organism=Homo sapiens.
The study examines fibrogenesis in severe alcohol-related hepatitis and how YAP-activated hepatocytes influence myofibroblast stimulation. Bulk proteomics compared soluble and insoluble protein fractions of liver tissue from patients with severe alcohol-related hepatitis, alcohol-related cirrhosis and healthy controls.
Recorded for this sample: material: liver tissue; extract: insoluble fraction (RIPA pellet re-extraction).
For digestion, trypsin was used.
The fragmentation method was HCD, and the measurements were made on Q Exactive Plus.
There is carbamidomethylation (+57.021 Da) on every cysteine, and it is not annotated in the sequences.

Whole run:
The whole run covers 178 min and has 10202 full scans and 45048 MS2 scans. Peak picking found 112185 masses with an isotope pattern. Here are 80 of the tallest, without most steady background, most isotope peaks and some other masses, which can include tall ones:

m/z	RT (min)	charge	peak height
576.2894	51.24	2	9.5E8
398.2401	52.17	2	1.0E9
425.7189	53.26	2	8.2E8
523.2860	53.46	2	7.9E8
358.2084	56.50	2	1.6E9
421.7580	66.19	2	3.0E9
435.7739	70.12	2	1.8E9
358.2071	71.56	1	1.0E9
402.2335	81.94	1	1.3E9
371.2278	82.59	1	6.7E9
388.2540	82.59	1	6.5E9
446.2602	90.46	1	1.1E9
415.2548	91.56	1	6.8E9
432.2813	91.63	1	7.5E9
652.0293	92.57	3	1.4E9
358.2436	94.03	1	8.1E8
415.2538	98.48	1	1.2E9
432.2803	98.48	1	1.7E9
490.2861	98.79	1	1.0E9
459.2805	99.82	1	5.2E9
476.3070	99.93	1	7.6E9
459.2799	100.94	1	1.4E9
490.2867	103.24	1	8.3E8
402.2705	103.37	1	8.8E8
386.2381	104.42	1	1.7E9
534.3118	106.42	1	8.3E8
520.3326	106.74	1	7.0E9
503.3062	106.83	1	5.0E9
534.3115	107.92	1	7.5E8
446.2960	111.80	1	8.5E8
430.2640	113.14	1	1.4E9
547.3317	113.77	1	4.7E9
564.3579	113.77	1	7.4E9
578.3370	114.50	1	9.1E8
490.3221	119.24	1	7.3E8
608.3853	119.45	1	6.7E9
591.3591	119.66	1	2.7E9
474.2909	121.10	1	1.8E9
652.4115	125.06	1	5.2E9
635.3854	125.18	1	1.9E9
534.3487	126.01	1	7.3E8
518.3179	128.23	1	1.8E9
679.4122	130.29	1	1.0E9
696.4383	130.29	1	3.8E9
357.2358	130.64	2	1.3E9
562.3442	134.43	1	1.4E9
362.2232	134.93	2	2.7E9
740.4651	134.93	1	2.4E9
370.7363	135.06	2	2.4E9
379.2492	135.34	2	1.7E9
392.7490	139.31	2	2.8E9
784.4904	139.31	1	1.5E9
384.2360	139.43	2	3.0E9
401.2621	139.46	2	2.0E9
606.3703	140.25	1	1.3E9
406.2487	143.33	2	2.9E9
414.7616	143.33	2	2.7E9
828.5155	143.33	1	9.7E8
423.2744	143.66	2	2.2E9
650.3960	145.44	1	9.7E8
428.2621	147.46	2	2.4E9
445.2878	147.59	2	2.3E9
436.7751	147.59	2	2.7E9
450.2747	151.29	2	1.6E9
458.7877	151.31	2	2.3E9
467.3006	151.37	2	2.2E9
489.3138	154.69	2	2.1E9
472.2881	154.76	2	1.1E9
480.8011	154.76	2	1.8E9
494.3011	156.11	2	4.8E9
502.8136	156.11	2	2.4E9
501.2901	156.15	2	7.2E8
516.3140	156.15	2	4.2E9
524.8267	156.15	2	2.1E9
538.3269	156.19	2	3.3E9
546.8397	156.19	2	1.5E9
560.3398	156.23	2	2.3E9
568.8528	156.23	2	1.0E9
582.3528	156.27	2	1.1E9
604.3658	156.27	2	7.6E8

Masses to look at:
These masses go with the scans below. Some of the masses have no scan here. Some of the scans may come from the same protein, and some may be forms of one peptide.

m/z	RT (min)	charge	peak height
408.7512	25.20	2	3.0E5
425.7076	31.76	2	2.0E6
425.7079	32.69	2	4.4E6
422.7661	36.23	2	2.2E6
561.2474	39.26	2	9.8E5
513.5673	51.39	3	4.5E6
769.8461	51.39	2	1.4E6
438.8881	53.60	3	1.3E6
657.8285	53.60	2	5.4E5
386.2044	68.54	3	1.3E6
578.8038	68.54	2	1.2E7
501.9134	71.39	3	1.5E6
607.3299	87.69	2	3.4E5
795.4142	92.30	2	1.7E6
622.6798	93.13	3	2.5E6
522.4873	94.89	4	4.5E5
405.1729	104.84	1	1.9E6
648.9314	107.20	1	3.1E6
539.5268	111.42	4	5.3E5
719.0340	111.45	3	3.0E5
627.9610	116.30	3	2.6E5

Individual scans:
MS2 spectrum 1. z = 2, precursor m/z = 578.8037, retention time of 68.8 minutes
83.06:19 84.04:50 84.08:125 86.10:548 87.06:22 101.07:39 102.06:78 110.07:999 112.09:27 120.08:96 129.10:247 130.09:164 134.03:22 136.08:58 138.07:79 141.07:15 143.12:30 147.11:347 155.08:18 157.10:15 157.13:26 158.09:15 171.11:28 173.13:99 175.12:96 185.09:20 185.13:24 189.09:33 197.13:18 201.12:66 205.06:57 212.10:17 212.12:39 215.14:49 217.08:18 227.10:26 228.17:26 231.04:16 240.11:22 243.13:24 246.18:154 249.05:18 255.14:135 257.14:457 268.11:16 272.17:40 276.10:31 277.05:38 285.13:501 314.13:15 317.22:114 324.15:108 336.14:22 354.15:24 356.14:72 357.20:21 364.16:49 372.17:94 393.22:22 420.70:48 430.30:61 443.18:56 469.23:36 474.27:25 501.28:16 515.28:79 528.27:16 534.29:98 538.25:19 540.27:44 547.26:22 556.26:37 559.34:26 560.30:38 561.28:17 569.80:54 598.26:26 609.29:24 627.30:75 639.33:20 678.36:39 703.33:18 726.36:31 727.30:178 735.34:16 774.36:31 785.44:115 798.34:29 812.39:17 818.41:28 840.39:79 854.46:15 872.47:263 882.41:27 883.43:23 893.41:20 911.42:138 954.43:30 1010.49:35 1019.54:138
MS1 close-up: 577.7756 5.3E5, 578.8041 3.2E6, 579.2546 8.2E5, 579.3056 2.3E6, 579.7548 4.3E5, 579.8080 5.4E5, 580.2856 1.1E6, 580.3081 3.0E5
Interpretation: HFSPEEIAVK
Assignment confidence: almost certain
Other candidates: none in contention
Protein: Heat shock protein beta-6 (HSPB6, O14558)
Fragment matches: 147.11 -> y1 | 246.18 -> y2 | 317.22 -> y3 | 430.30 -> y4 | 559.34 -> y5 | 785.44 -> y7 | 393.22 -> y7(2+) | 872.47 -> y8 | 1019.54 -> y9 | 285.13 -> b2 | 372.17 -> b3 | 598.26 -> b5 | 727.30 -> b6 | 364.16 -> b6(2+) | 840.39 -> b7 | 420.70 -> b7(2+) | 911.42 -> b8 | 1010.49 -> b9 | 129.10 -> y1-H2O | 130.09 -> y1-NH3 | 228.17 -> y2-H2O | 854.46 -> y8-H2O | 354.15 -> b3-H2O | 893.41 -> b8-H2O | 257.14 -> a2 | 812.39 -> a7 | 883.43 -> a8 | 569.80 -> p-H2O(2+) | 143.12 -> internal AV-CO | 157.10 -> internal SP-CO | 157.13 -> internal IA-CO | 171.11 -> internal AV | 185.09 -> internal SP | 185.13 -> internal IA | 215.14 -> internal EI-CO | 227.10 -> internal PE | 243.13 -> internal EI | 314.13 -> internal SPE | 356.14 -> internal PEE | 443.18 -> internal SPEE | 469.23 -> internal PEEI | 540.27 -> internal PEEIA | 639.33 -> internal PEEIAV | 84.04 -> immonium E-H2O | 84.08 -> immonium K-NH3 | 86.10 -> immonium L/I | 102.06 -> immonium E | 110.07 -> immonium H | 120.08 -> immonium F

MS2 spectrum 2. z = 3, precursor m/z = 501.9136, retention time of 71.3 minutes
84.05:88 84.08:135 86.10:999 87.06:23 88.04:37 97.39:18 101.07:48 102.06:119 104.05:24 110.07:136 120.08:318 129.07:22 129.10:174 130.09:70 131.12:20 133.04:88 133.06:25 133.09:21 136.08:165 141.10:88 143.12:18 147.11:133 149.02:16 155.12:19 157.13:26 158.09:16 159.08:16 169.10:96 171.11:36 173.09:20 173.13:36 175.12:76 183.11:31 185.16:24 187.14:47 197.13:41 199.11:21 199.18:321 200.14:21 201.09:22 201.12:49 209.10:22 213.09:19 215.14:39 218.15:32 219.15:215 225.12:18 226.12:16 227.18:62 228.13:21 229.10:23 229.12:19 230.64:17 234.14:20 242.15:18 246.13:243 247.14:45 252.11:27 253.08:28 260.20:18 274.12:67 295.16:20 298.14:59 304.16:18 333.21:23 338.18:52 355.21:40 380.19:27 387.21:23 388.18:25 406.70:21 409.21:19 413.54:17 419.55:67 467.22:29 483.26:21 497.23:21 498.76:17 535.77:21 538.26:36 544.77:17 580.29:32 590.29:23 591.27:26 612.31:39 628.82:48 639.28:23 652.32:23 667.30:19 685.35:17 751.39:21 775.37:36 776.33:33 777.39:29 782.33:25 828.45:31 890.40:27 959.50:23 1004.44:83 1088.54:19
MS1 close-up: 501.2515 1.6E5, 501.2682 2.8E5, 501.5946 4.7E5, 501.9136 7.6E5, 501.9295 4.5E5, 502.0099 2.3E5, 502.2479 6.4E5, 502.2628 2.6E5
Interpretation: LICINDYEQHAK
Assignment confidence: almost certain
Other candidates: none in contention
Protein: 2-Hydroxyacid oxidase 1 (HAO1, Q9UJM8)
Fragment matches: 147.11 -> y1 | 218.15 -> y2 | 355.21 -> y3 | 483.26 -> y4 | 612.31 -> y5 | 775.37 -> y6 | 890.40 -> y7 | 1004.44 -> y8 | 639.28 -> y10(2+) | 227.18 -> b2 | 387.21 -> b3 | 129.10 -> y1-H2O | 130.09 -> y1-NH3 | 200.14 -> y2-H2O | 201.12 -> y2-NH3 | 338.18 -> y3-NH3 | 199.18 -> a2 | 209.10 -> internal HA | 228.13 -> internal IN | 246.13 -> internal IC-CO | 274.12 -> internal IC | 84.05 -> immonium E-H2O | 84.08 -> immonium K-NH3 | 86.10 -> immonium L/I | 87.06 -> immonium N | 88.04 -> immonium D | 101.07 -> immonium Q | 102.06 -> immonium E | 110.07 -> immonium H | 133.04 -> immonium C(cam) | 136.08 -> immonium Y
Probably co-isolated: FVPAEMGTHTVSVK, charge 3, m/z 501.59; its peaks: 247.14 -> b2 | 333.21 -> y3 | 828.45 -> y8 | 959.50 -> y9 | 1088.54 -> y10

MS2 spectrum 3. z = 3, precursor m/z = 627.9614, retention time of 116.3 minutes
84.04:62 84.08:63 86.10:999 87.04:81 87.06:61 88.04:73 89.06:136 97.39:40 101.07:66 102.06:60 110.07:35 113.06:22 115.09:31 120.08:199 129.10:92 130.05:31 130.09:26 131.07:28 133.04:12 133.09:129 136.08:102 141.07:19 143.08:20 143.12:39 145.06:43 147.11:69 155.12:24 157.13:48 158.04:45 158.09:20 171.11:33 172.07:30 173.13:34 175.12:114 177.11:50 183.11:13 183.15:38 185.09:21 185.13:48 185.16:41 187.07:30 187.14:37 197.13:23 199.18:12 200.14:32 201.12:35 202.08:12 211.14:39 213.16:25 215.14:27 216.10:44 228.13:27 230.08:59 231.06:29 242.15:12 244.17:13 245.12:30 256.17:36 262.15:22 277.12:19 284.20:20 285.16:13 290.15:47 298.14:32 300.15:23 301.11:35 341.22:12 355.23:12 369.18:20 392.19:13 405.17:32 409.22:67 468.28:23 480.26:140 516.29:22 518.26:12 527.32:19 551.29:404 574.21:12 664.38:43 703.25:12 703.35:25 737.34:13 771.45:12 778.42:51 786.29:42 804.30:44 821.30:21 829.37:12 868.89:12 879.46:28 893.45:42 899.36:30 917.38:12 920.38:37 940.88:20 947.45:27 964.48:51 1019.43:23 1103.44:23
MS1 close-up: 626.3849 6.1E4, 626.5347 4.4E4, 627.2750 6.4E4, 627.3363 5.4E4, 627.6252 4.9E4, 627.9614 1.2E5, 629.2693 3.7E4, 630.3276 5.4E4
Interpretation: SGANDEETLADNIAAFSR selected as M+1
Assignment confidence: almost certain
Other candidates: none in contention
Protein: 2-Hydroxyacid oxidase 1 (HAO1, Q9UJM8)
Fragment matches: 175.12 -> y1 | 262.15 -> y2 | 409.22 -> y3 | 480.26 -> y4 | 551.29 -> y5 | 664.38 -> y6 | 778.42 -> y7 | 893.45 -> y8 | 964.48 -> y9 | 145.06 -> b2 | 216.10 -> b3 | 574.21 -> b6 | 703.25 -> b7 | 804.30 -> b8 | 917.38 -> b9 | 1103.44 -> b11 | 158.09 -> y1-NH3 | 245.12 -> y2-NH3 | 392.19 -> y3-NH3 | 947.45 -> y9-NH3 | 786.29 -> b8-H2O | 899.36 -> b9-H2O | 115.09 -> internal AA-CO | 143.08 -> internal AA | 157.13 -> internal LA-CO | 185.13 -> internal LA | 187.07 -> internal AD | 187.14 -> internal TL-CO | 197.13 -> internal TL-H2O | 200.14 -> internal NI-CO | 202.08 -> internal ND-CO | 215.14 -> internal TL | 228.13 -> internal NI | 230.08 -> internal ND | 256.17 -> internal IAA | 300.15 -> internal LAD | 301.11 -> internal AND | 84.04 -> immonium E-H2O | 86.10 -> immonium L/I | 87.06 -> immonium N | 88.04 -> immonium D | 102.06 -> immonium E | 120.08 -> immonium F

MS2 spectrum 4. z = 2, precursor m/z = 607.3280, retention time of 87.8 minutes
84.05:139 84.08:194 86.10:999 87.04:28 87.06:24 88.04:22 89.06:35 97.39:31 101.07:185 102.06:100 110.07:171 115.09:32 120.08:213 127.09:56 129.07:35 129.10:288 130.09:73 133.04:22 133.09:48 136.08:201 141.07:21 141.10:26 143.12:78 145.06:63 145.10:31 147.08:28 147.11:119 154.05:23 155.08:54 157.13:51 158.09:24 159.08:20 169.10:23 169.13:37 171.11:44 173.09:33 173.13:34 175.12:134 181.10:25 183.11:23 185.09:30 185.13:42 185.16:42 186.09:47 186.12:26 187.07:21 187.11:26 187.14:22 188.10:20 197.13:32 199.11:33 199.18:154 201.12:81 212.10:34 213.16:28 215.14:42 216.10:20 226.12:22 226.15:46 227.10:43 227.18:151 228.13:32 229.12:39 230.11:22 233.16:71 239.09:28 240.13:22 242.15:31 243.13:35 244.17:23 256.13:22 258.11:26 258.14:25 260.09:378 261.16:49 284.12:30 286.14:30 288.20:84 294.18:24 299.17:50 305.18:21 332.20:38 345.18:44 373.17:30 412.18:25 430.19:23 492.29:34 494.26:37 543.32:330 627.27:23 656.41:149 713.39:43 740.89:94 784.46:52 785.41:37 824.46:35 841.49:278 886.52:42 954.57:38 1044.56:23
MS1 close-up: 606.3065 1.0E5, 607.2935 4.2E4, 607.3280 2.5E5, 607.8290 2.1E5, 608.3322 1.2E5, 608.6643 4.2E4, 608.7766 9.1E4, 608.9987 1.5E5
Interpretation: SGDLGQLPTGIR
Assignment confidence: almost certain
Other candidates: none in contention
Protein: Phosphoenolpyruvate carboxykinase [GTP], mitochondrial (PCK2, Q16822)
Fragment matches: 175.12 -> y1 | 288.20 -> y2 | 543.32 -> y5 | 656.41 -> y6 | 784.46 -> y7 | 841.49 -> y8 | 954.57 -> y9 | 145.06 -> b2 | 260.09 -> b3 | 373.17 -> b4 | 430.19 -> b5 | 158.09 -> y1-NH3 | 824.46 -> y8-NH3 | 412.18 -> b5-H2O | 345.18 -> a4 | 256.13 -> internal PTG | 286.14 -> internal GDL | 299.17 -> internal LGQ | 84.05 -> immonium Q-NH3 | 86.10 -> immonium L/I | 88.04 -> immonium D | 101.07 -> immonium Q

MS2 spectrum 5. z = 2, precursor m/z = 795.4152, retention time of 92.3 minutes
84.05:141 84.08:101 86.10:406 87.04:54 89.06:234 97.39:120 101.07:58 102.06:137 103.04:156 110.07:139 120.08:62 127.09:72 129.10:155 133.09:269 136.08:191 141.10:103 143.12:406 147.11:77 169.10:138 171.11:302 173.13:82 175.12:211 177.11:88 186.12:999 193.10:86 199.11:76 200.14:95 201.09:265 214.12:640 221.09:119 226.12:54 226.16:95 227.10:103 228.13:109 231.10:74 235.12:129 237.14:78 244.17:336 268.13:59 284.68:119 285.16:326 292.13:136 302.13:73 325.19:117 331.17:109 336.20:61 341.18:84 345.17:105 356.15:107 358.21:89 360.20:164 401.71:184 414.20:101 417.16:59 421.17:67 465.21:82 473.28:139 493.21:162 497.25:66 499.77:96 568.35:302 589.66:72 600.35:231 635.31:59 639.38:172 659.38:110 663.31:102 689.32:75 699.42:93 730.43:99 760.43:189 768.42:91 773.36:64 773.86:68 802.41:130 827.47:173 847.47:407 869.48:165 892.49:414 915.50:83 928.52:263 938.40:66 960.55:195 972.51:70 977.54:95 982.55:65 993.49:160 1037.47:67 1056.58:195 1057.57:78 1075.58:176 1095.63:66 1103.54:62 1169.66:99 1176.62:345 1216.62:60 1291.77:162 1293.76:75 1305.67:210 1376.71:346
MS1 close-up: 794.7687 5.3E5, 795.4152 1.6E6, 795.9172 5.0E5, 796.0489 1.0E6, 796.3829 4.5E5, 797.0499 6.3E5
Interpretation: NVAETDLSTSVLGQR
Assignment confidence: highly likely
Other candidates: none in contention
Protein: 2-Hydroxyacid oxidase 1 (HAO1, Q9UJM8)
Fragment matches: 175.12 -> y1 | 360.20 -> y3 | 473.28 -> y4 | 659.38 -> y6 | 760.43 -> y7 | 847.47 -> y8 | 960.55 -> y9 | 1075.58 -> y10 | 1176.62 -> y11 | 1305.67 -> y12 | 1376.71 -> y13 | 214.12 -> b2 | 285.16 -> b3 | 414.20 -> b4 | 1057.57 -> y10-H2O | 268.13 -> b3-NH3 | 186.12 -> a2 | 302.13 -> internal AET | 417.16 -> internal AETD | 84.05 -> immonium E-H2O | 86.10 -> immonium L/I | 101.07 -> immonium Q | 102.06 -> immonium E

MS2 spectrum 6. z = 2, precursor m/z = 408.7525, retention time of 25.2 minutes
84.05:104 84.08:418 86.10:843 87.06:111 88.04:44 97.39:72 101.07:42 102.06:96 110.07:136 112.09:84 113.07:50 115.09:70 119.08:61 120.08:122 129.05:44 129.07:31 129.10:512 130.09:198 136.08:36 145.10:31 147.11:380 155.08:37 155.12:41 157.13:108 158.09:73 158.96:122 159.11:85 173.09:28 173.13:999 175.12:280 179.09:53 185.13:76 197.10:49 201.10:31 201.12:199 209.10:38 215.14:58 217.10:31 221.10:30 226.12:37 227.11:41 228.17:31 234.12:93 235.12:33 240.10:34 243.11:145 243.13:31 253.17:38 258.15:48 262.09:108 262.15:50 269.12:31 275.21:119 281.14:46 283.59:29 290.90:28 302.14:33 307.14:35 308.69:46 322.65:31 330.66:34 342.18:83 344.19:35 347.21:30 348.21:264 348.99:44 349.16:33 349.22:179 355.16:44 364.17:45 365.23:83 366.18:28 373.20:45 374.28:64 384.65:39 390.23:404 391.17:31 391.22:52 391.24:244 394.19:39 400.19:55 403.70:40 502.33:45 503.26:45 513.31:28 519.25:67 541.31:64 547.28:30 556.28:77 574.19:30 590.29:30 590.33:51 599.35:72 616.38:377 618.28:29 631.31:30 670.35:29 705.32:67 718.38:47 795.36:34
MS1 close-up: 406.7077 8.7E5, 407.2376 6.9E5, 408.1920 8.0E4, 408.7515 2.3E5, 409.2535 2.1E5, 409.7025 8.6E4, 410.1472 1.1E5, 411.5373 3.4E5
Interpretation: SLNQVKK
Assignment confidence: almost certain
Other candidates: none in contention
Protein: 17-beta-hydroxysteroid dehydrogenase 13 (HSD17B13, Q7Z5P4)
Fragment matches: 147.11 -> y1 | 275.21 -> y2 | 374.28 -> y3 | 502.33 -> y4 | 616.38 -> y5 | 308.69 -> y5(2+) | 365.23 -> y6(2+) | 201.12 -> b2 | 129.10 -> y1-H2O | 130.09 -> y1-NH3 | 599.35 -> y5-NH3 | 173.13 -> a2 | 342.18 -> internal NQV | 84.05 -> immonium Q-NH3 | 84.08 -> immonium K-NH3 | 86.10 -> immonium L/I | 87.06 -> immonium N | 101.07 -> immonium Q

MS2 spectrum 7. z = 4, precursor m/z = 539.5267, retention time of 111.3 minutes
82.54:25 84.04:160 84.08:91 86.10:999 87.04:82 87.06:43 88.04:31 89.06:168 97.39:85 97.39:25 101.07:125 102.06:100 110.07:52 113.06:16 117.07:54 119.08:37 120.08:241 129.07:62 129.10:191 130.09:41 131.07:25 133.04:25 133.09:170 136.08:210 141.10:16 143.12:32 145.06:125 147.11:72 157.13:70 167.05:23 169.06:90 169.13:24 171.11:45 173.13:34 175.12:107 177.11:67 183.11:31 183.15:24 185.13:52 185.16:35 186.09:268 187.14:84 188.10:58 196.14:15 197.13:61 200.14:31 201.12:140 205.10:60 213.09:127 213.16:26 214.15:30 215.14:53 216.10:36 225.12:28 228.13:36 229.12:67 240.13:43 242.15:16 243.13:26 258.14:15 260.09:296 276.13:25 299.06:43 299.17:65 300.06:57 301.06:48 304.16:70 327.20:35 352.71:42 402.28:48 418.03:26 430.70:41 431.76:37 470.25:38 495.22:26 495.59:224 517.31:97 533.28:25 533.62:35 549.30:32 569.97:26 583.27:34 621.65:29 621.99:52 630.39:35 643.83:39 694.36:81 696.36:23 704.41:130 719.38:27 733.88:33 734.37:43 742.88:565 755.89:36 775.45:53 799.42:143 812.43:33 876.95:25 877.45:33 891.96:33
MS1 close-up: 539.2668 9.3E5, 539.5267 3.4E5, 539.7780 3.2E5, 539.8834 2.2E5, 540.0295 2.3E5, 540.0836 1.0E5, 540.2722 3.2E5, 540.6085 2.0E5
Against scan 4, this peptide measures about 941.44 Da heavier. Recurring here: scan 4's b2, b3 and y1.
Interpretation: SGDLGQLPTGIRDFVEHSAR
Assignment confidence: highly likely
Other candidates: none in contention
Protein: Phosphoenolpyruvate carboxykinase [GTP], mitochondrial (PCK2, Q16822)
Fragment matches: 175.12 -> y1 | 470.25 -> y4 | 643.83 -> y11(2+) | 694.36 -> y12(2+) | 742.88 -> y13(2+) | 495.59 -> y13(3+) | 799.42 -> y14(2+) | 533.28 -> y14(3+) | 891.96 -> y16(2+) | 145.06 -> b2 | 260.09 -> b3 | 733.88 -> y13-H2O(2+) | 734.37 -> y13-NH3(2+) | 117.07 -> a2 | 299.17 -> internal LGQ | 84.04 -> immonium E-H2O | 86.10 -> immonium L/I | 88.04 -> immonium D | 101.07 -> immonium Q | 102.06 -> immonium E | 110.07 -> immonium H | 120.08 -> immonium F | 533.62 -> y14(3+) M+1

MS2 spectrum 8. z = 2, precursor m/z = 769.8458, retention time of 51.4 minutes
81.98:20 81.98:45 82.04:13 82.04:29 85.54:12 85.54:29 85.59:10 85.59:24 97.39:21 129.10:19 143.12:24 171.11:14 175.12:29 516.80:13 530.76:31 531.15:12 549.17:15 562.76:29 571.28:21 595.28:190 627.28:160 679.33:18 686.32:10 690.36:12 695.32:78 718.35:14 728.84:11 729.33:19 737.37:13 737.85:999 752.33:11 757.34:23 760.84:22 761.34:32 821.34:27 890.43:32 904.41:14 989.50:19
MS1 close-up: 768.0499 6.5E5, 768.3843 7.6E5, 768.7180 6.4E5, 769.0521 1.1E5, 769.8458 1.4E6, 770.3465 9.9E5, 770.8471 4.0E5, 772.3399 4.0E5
Interpretation: AVDERFPGCM(ox)QGR
Assignment confidence: almost certain
Other candidates: none in contention
Protein: Phosphoenolpyruvate carboxykinase [GTP], mitochondrial (PCK2, Q16822)
Fragment matches: 175.12 -> y1 | 821.34 -> y7 | 562.76 -> y9(2+) | 627.28 -> y10(2+) | 171.11 -> b2 | 571.28 -> b5 | 718.35 -> b6 | 757.34 -> y7-CH4SO | 904.41 -> y8-CH4SO | 530.76 -> y9-CH4SO(2+) | 595.28 -> y10-CH4SO(2+) | 143.12 -> a2 | 690.36 -> a6 | 737.85 -> p-CH4SO(2+) | 760.84 -> p-H2O(2+) | 761.34 -> p-NH3(2+)

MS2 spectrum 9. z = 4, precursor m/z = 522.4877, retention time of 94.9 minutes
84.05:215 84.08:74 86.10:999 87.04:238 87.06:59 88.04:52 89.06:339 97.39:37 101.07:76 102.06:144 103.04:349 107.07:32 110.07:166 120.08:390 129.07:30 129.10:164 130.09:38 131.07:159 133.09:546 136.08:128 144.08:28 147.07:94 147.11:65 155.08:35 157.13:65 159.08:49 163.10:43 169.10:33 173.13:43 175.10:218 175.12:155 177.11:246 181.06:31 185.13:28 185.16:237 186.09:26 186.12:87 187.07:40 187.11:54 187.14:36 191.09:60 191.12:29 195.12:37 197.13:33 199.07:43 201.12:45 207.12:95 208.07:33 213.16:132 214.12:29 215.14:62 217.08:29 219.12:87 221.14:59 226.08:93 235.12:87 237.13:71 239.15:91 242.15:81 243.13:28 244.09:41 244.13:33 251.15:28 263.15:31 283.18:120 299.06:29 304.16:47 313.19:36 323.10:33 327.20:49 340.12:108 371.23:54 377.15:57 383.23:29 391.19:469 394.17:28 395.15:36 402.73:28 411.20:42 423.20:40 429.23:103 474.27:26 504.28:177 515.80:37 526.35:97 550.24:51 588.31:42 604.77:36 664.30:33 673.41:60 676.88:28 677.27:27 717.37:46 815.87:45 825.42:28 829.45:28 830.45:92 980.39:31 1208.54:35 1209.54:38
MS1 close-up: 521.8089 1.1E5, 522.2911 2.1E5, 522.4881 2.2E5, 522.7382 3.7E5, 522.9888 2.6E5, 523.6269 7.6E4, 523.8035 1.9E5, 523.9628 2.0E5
Interpretation: unidentified

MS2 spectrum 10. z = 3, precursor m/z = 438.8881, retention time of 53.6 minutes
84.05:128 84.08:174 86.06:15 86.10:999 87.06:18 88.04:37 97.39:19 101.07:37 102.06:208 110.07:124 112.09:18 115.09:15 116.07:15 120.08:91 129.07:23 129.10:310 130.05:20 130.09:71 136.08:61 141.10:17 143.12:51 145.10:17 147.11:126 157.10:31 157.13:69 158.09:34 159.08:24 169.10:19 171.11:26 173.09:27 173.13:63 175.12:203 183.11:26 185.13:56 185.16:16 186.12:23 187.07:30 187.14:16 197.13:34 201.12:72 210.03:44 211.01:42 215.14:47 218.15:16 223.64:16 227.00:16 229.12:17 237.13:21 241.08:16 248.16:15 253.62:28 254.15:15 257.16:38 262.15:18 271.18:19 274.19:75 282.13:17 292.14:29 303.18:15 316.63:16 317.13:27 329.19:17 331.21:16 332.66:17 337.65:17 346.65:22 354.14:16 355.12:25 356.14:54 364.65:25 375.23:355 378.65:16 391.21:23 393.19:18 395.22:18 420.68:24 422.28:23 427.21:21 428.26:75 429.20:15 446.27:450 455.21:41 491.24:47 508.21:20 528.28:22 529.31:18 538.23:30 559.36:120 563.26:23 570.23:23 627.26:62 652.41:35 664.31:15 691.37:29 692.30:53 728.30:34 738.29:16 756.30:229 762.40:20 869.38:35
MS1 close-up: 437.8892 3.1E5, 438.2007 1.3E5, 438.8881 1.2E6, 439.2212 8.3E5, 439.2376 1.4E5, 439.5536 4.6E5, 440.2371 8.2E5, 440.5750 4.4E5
Interpretation: M(ox)AHVDGELATVR
Assignment confidence: almost certain
Other candidates: none in contention
Protein: 2-Hydroxyacid oxidase 1 (HAO1, Q9UJM8)
Fragment matches: 175.12 -> y1 | 274.19 -> y2 | 375.23 -> y3 | 446.27 -> y4 | 223.64 -> y4(2+) | 559.36 -> y5 | 356.14 -> b3 | 455.21 -> b4 | 570.23 -> b5 | 627.26 -> b6 | 756.30 -> b7 | 378.65 -> b7(2+) | 869.38 -> b8 | 158.09 -> y1-NH3 | 257.16 -> y2-NH3 | 428.26 -> y4-H2O | 271.18 -> y5-H2O(2+) | 292.14 -> b3-CH4SO | 391.21 -> b4-CH4SO | 563.26 -> b6-CH4SO | 692.30 -> b7-CH4SO | 738.29 -> b7-H2O | 427.21 -> a4 | 728.30 -> a7 | 145.10 -> internal AT-CO | 157.13 -> internal LA-CO | 159.08 -> internal GE-CO | 173.09 -> internal AT | 173.13 -> internal TV-CO | 183.11 -> internal TV-H2O | 185.13 -> internal LA | 187.07 -> internal GE | 201.12 -> internal TV | 237.13 -> internal HV | 84.05 -> immonium E-H2O | 86.10 -> immonium L/I | 88.04 -> immonium D | 102.06 -> immonium E | 110.07 -> immonium H | 112.09 -> immonium R-NH3

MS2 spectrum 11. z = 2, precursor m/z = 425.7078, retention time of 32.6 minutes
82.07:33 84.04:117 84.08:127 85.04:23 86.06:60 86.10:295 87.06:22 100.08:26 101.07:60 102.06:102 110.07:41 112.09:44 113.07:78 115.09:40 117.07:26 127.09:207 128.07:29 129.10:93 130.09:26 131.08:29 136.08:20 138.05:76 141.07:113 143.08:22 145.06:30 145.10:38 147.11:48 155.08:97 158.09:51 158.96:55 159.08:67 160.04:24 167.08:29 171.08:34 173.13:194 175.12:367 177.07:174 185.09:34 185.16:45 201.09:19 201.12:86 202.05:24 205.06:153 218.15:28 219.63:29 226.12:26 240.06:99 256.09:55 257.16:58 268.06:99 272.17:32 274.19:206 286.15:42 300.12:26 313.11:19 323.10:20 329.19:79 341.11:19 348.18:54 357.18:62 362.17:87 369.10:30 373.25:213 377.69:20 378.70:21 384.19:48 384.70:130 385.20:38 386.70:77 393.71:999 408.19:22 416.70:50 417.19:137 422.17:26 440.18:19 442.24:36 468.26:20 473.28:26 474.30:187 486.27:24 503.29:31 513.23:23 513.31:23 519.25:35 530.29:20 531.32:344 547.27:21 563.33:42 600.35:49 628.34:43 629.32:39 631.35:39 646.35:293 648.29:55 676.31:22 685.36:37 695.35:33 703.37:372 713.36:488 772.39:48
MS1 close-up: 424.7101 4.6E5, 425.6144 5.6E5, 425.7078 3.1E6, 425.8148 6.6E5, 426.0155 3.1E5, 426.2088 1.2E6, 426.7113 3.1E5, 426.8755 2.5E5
Interpretation: M(ox)GN(deam)GTVVR
Assignment confidence: almost certain
Other candidates: none in contention
Protein: Galectin-4 (LGALS4, P56470)
Fragment matches: 175.12 -> y1 | 274.19 -> y2 | 373.25 -> y3 | 474.30 -> y4 | 531.32 -> y5 | 646.35 -> y6 | 703.37 -> y7 | 205.06 -> b2 | 158.09 -> y1-NH3 | 257.16 -> y2-NH3 | 513.31 -> y5-H2O | 628.34 -> y6-H2O | 629.32 -> y6-NH3 | 685.36 -> y7-H2O | 141.07 -> b2-CH4SO | 256.09 -> b3-CH4SO | 313.11 -> b4-CH4SO | 513.23 -> b6-CH4SO | 177.07 -> a2 | 393.71 -> p-CH4SO(2+) | 416.70 -> p-H2O(2+) | 417.19 -> p-NH3(2+) | 112.09 -> immonium R-NH3

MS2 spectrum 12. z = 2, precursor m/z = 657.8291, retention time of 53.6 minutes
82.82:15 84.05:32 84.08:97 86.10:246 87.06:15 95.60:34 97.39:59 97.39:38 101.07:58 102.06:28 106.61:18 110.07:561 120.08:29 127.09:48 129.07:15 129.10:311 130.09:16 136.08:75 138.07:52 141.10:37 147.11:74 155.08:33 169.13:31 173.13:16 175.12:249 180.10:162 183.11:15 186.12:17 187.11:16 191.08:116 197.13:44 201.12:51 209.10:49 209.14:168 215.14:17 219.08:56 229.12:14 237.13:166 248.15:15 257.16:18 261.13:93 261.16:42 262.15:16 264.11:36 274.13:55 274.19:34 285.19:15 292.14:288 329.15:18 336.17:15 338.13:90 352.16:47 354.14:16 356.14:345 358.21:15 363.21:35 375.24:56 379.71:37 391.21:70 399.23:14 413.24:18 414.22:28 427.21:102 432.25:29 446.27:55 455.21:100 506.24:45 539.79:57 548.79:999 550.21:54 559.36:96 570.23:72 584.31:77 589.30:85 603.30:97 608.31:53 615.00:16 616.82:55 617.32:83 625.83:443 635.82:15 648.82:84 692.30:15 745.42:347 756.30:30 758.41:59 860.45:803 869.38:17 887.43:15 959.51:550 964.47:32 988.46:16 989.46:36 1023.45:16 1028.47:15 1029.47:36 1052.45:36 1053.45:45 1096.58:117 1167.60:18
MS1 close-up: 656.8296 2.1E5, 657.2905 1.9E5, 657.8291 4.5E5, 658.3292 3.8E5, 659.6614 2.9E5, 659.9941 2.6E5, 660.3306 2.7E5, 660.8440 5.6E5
The same neutral mass as scan 10, at another charge and at about the same time. Recurring here: scan 10's b5, b7, b8, y1, y2, y3, y4 and y5.
Interpretation: M(ox)AHVDGELATVR
Assignment confidence: almost certain
Other candidates: none in contention
Protein: 2-Hydroxyacid oxidase 1 (HAO1, Q9UJM8)
Fragment matches: 175.12 -> y1 | 274.19 -> y2 | 375.24 -> y3 | 446.27 -> y4 | 559.36 -> y5 | 745.42 -> y7 | 860.45 -> y8 | 959.51 -> y9 | 1096.58 -> y10 | 548.79 -> y10(2+) | 1167.60 -> y11 | 584.31 -> y11(2+) | 219.08 -> b2 | 356.14 -> b3 | 455.21 -> b4 | 570.23 -> b5 | 756.30 -> b7 | 869.38 -> b8 | 257.16 -> y2-NH3 | 358.21 -> y3-NH3 | 539.79 -> y10-H2O(2+) | 155.08 -> b2-CH4SO | 292.14 -> b3-CH4SO | 338.13 -> b3-H2O | 391.21 -> b4-CH4SO | 506.24 -> b5-CH4SO | 692.30 -> b7-CH4SO | 1023.45 -> b10-H2O | 191.08 -> a2 | 427.21 -> a4 | 625.83 -> p-CH4SO(2+) | 648.82 -> p-H2O(2+) | 173.13 -> internal TV-CO | 183.11 -> internal TV-H2O | 201.12 -> internal TV | 209.10 -> internal AH | 209.14 -> internal HV-CO | 237.13 -> internal HV | 352.16 -> internal HVD | 84.05 -> immonium E-H2O | 86.10 -> immonium L/I | 102.06 -> immonium E | 110.07 -> immonium H

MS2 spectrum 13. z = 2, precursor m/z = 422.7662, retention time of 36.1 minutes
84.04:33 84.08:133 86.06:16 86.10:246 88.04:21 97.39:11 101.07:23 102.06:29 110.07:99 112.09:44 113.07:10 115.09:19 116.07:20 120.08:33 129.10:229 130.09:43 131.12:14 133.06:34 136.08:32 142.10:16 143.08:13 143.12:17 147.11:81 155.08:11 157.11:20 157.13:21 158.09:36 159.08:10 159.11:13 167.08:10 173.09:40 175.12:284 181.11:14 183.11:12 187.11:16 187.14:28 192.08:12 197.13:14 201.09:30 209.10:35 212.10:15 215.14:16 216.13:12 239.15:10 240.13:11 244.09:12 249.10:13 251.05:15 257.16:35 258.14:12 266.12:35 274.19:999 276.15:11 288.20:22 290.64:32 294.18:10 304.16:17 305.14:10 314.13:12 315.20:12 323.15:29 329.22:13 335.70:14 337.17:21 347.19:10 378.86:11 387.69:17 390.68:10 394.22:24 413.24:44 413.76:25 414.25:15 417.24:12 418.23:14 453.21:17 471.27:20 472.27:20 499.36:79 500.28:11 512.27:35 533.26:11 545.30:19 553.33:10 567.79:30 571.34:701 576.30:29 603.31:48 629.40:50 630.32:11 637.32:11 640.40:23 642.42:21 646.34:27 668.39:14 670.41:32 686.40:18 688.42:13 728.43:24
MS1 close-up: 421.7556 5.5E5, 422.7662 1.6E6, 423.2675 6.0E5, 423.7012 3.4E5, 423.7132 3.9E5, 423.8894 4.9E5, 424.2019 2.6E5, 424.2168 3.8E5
Interpretation: no confident match

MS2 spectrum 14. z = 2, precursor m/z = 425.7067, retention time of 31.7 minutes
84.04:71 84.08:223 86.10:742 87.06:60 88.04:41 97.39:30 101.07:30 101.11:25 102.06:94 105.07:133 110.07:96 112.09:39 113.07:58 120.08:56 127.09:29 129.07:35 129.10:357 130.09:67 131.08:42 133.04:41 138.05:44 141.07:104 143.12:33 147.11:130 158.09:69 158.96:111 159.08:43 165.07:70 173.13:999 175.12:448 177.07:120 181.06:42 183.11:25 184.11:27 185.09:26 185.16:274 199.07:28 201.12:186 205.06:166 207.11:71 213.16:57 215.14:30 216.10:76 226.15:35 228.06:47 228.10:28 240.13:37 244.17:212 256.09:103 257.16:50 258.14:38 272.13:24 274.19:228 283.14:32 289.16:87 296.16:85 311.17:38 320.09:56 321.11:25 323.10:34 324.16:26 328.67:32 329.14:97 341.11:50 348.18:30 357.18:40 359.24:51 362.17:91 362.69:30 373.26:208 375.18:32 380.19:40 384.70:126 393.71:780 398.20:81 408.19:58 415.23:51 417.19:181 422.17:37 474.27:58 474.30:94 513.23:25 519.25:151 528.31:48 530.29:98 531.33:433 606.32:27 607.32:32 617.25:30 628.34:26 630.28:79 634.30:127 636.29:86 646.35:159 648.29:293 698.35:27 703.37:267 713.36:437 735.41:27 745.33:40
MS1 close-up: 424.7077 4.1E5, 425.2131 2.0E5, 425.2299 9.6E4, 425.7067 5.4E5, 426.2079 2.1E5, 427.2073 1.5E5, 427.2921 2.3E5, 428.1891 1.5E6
Same precursor as scan 11. Recurring here: that scan's b2, y1, y2, y3, y4, y5, y6 and y7.
Interpretation: M(ox)GN(deam)GTVVR
Assignment confidence: almost certain
Other candidates: none in contention
Protein: Galectin-4 (LGALS4, P56470)
Fragment matches: 175.12 -> y1 | 274.19 -> y2 | 373.26 -> y3 | 474.30 -> y4 | 531.33 -> y5 | 646.35 -> y6 | 703.37 -> y7 | 205.06 -> b2 | 320.09 -> b3 | 158.09 -> y1-NH3 | 257.16 -> y2-NH3 | 628.34 -> y6-H2O | 141.07 -> b2-CH4SO | 256.09 -> b3-CH4SO | 513.23 -> b6-CH4SO | 177.07 -> a2 | 393.71 -> p-CH4SO(2+) | 417.19 -> p-NH3(2+) | 240.13 -> internal GTV-H2O | 258.14 -> internal GTV | 112.09 -> immonium R-NH3

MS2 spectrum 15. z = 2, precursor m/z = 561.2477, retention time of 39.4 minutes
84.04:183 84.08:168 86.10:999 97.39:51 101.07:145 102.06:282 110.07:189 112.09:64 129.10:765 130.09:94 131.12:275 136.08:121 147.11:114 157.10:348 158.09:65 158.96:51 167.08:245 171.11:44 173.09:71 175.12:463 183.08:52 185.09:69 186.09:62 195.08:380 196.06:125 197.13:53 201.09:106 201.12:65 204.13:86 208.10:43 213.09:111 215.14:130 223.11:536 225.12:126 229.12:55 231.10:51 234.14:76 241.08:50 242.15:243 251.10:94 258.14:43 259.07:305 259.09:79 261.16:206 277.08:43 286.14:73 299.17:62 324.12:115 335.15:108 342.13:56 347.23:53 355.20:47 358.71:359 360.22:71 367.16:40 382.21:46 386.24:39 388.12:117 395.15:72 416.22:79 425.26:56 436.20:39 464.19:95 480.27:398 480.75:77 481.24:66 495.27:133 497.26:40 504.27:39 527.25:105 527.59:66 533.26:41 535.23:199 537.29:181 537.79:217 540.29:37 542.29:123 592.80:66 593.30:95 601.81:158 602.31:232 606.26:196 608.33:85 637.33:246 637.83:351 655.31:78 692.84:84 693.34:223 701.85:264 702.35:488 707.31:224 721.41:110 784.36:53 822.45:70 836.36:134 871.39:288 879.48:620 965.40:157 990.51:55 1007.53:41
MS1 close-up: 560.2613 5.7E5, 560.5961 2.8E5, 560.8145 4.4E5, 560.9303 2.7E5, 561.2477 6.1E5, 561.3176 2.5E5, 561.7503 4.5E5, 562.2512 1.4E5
Interpretation: GVEETAAECR
Assignment confidence: almost certain
Other candidates: none in contention
Protein: 17-beta-hydroxysteroid dehydrogenase 13 (HSD17B13, Q7Z5P4)
Fragment matches: 175.12 -> y1 | 335.15 -> y2 | 464.19 -> y3 | 535.23 -> y4 | 606.26 -> y5 | 707.31 -> y6 | 836.36 -> y7 | 965.40 -> y8 | 157.10 -> b2 | 286.14 -> b3 | 158.09 -> y1-NH3 | 129.10 -> a2 | 258.14 -> a3 | 84.04 -> immonium E-H2O | 102.06 -> immonium E | 112.09 -> immonium R-NH3

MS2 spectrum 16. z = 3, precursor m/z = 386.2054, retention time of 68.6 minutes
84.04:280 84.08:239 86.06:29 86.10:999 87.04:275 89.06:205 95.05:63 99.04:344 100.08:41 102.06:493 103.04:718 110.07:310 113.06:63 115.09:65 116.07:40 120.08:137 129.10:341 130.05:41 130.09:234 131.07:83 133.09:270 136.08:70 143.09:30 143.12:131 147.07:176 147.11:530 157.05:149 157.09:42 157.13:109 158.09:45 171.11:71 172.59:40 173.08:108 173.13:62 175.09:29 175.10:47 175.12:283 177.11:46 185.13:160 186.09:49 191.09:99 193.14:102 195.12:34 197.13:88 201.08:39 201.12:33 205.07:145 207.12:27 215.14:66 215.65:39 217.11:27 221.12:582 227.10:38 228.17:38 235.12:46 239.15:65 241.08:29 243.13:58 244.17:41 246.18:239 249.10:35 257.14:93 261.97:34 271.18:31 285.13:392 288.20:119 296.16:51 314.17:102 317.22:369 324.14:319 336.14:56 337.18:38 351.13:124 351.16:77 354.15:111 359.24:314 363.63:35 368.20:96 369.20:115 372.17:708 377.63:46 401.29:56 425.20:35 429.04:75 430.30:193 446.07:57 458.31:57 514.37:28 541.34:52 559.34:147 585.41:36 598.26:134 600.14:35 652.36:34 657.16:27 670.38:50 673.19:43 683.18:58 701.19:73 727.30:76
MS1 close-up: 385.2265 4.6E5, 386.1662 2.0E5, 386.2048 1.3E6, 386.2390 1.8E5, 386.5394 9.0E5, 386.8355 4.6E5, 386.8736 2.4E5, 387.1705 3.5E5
The same neutral mass as scan 1, in a different charge state and at about the same time. Shared peaks include scan 1's b3, b5, b6, y1, y2, y3, y4 and y5.
Interpretation: HFSPEEIAVK
Assignment confidence: almost certain
Other candidates: none in contention
Protein: Heat shock protein beta-6 (HSPB6, O14558)
Fragment matches: 147.11 -> y1 | 246.18 -> y2 | 317.22 -> y3 | 430.30 -> y4 | 215.65 -> y4(2+) | 559.34 -> y5 | 285.13 -> b2 | 372.17 -> b3 | 598.26 -> b5 | 727.30 -> b6 | 129.10 -> y1-H2O | 130.09 -> y1-NH3 | 228.17 -> y2-H2O | 541.34 -> y5-H2O | 670.38 -> y6-H2O | 354.15 -> b3-H2O | 257.14 -> a2 | 296.16 -> internal EIA-H2O | 314.17 -> internal EIA | 84.04 -> immonium E-H2O | 84.08 -> immonium K-NH3 | 86.10 -> immonium L/I | 102.06 -> immonium E | 110.07 -> immonium H | 120.08 -> immonium F

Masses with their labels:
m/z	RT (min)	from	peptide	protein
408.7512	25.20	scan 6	SLNQVKK	HSD17B13
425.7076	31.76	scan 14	M(ox)GN(deam)GTVVR	LGALS4
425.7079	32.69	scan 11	M(ox)GN(deam)GTVVR	LGALS4
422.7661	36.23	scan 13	unknown	-
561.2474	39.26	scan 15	GVEETAAECR	HSD17B13
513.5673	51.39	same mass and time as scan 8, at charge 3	AVDERFPGCM(ox)QGR	PCK2
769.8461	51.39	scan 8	AVDERFPGCM(ox)QGR	PCK2
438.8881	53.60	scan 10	M(ox)AHVDGELATVR	HAO1
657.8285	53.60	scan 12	M(ox)AHVDGELATVR	HAO1
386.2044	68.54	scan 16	HFSPEEIAVK	HSPB6
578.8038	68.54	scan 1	HFSPEEIAVK	HSPB6
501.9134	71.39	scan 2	LICINDYEQHAK	HAO1
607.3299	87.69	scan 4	SGDLGQLPTGIR	PCK2
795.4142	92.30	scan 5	NVAETDLSTSVLGQR	HAO1
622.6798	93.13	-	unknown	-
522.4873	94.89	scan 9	unknown	-
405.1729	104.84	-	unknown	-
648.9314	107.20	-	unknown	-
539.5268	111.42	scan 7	SGDLGQLPTGIRDFVEHSAR	PCK2
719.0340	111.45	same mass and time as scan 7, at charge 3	SGDLGQLPTGIRDFVEHSAR	PCK2
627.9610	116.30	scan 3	SGANDEETLADNIAAFSR selected as M+1	HAO1

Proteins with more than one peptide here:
- Scans 2, 3, 5, 10 and 12: 4 peptides of 2-Hydroxyacid oxidase 1 (HAO1, Q9UJM8). These scans cover residues 5-16, 29-46, 56-70 and 85-96 of its 370 residues.
- Scans 4, 7 and 8: 3 peptides of Phosphoenolpyruvate carboxykinase [GTP], mitochondrial (PCK2, Q16822). These scans cover residues 34-53 and 143-155 of its 640 residues.
- Scans 6 and 15: 2 peptides of 17-beta-hydroxysteroid dehydrogenase 13 (HSD17B13, Q7Z5P4). These scans cover residues 72-81 and 103-109 of its 300 residues.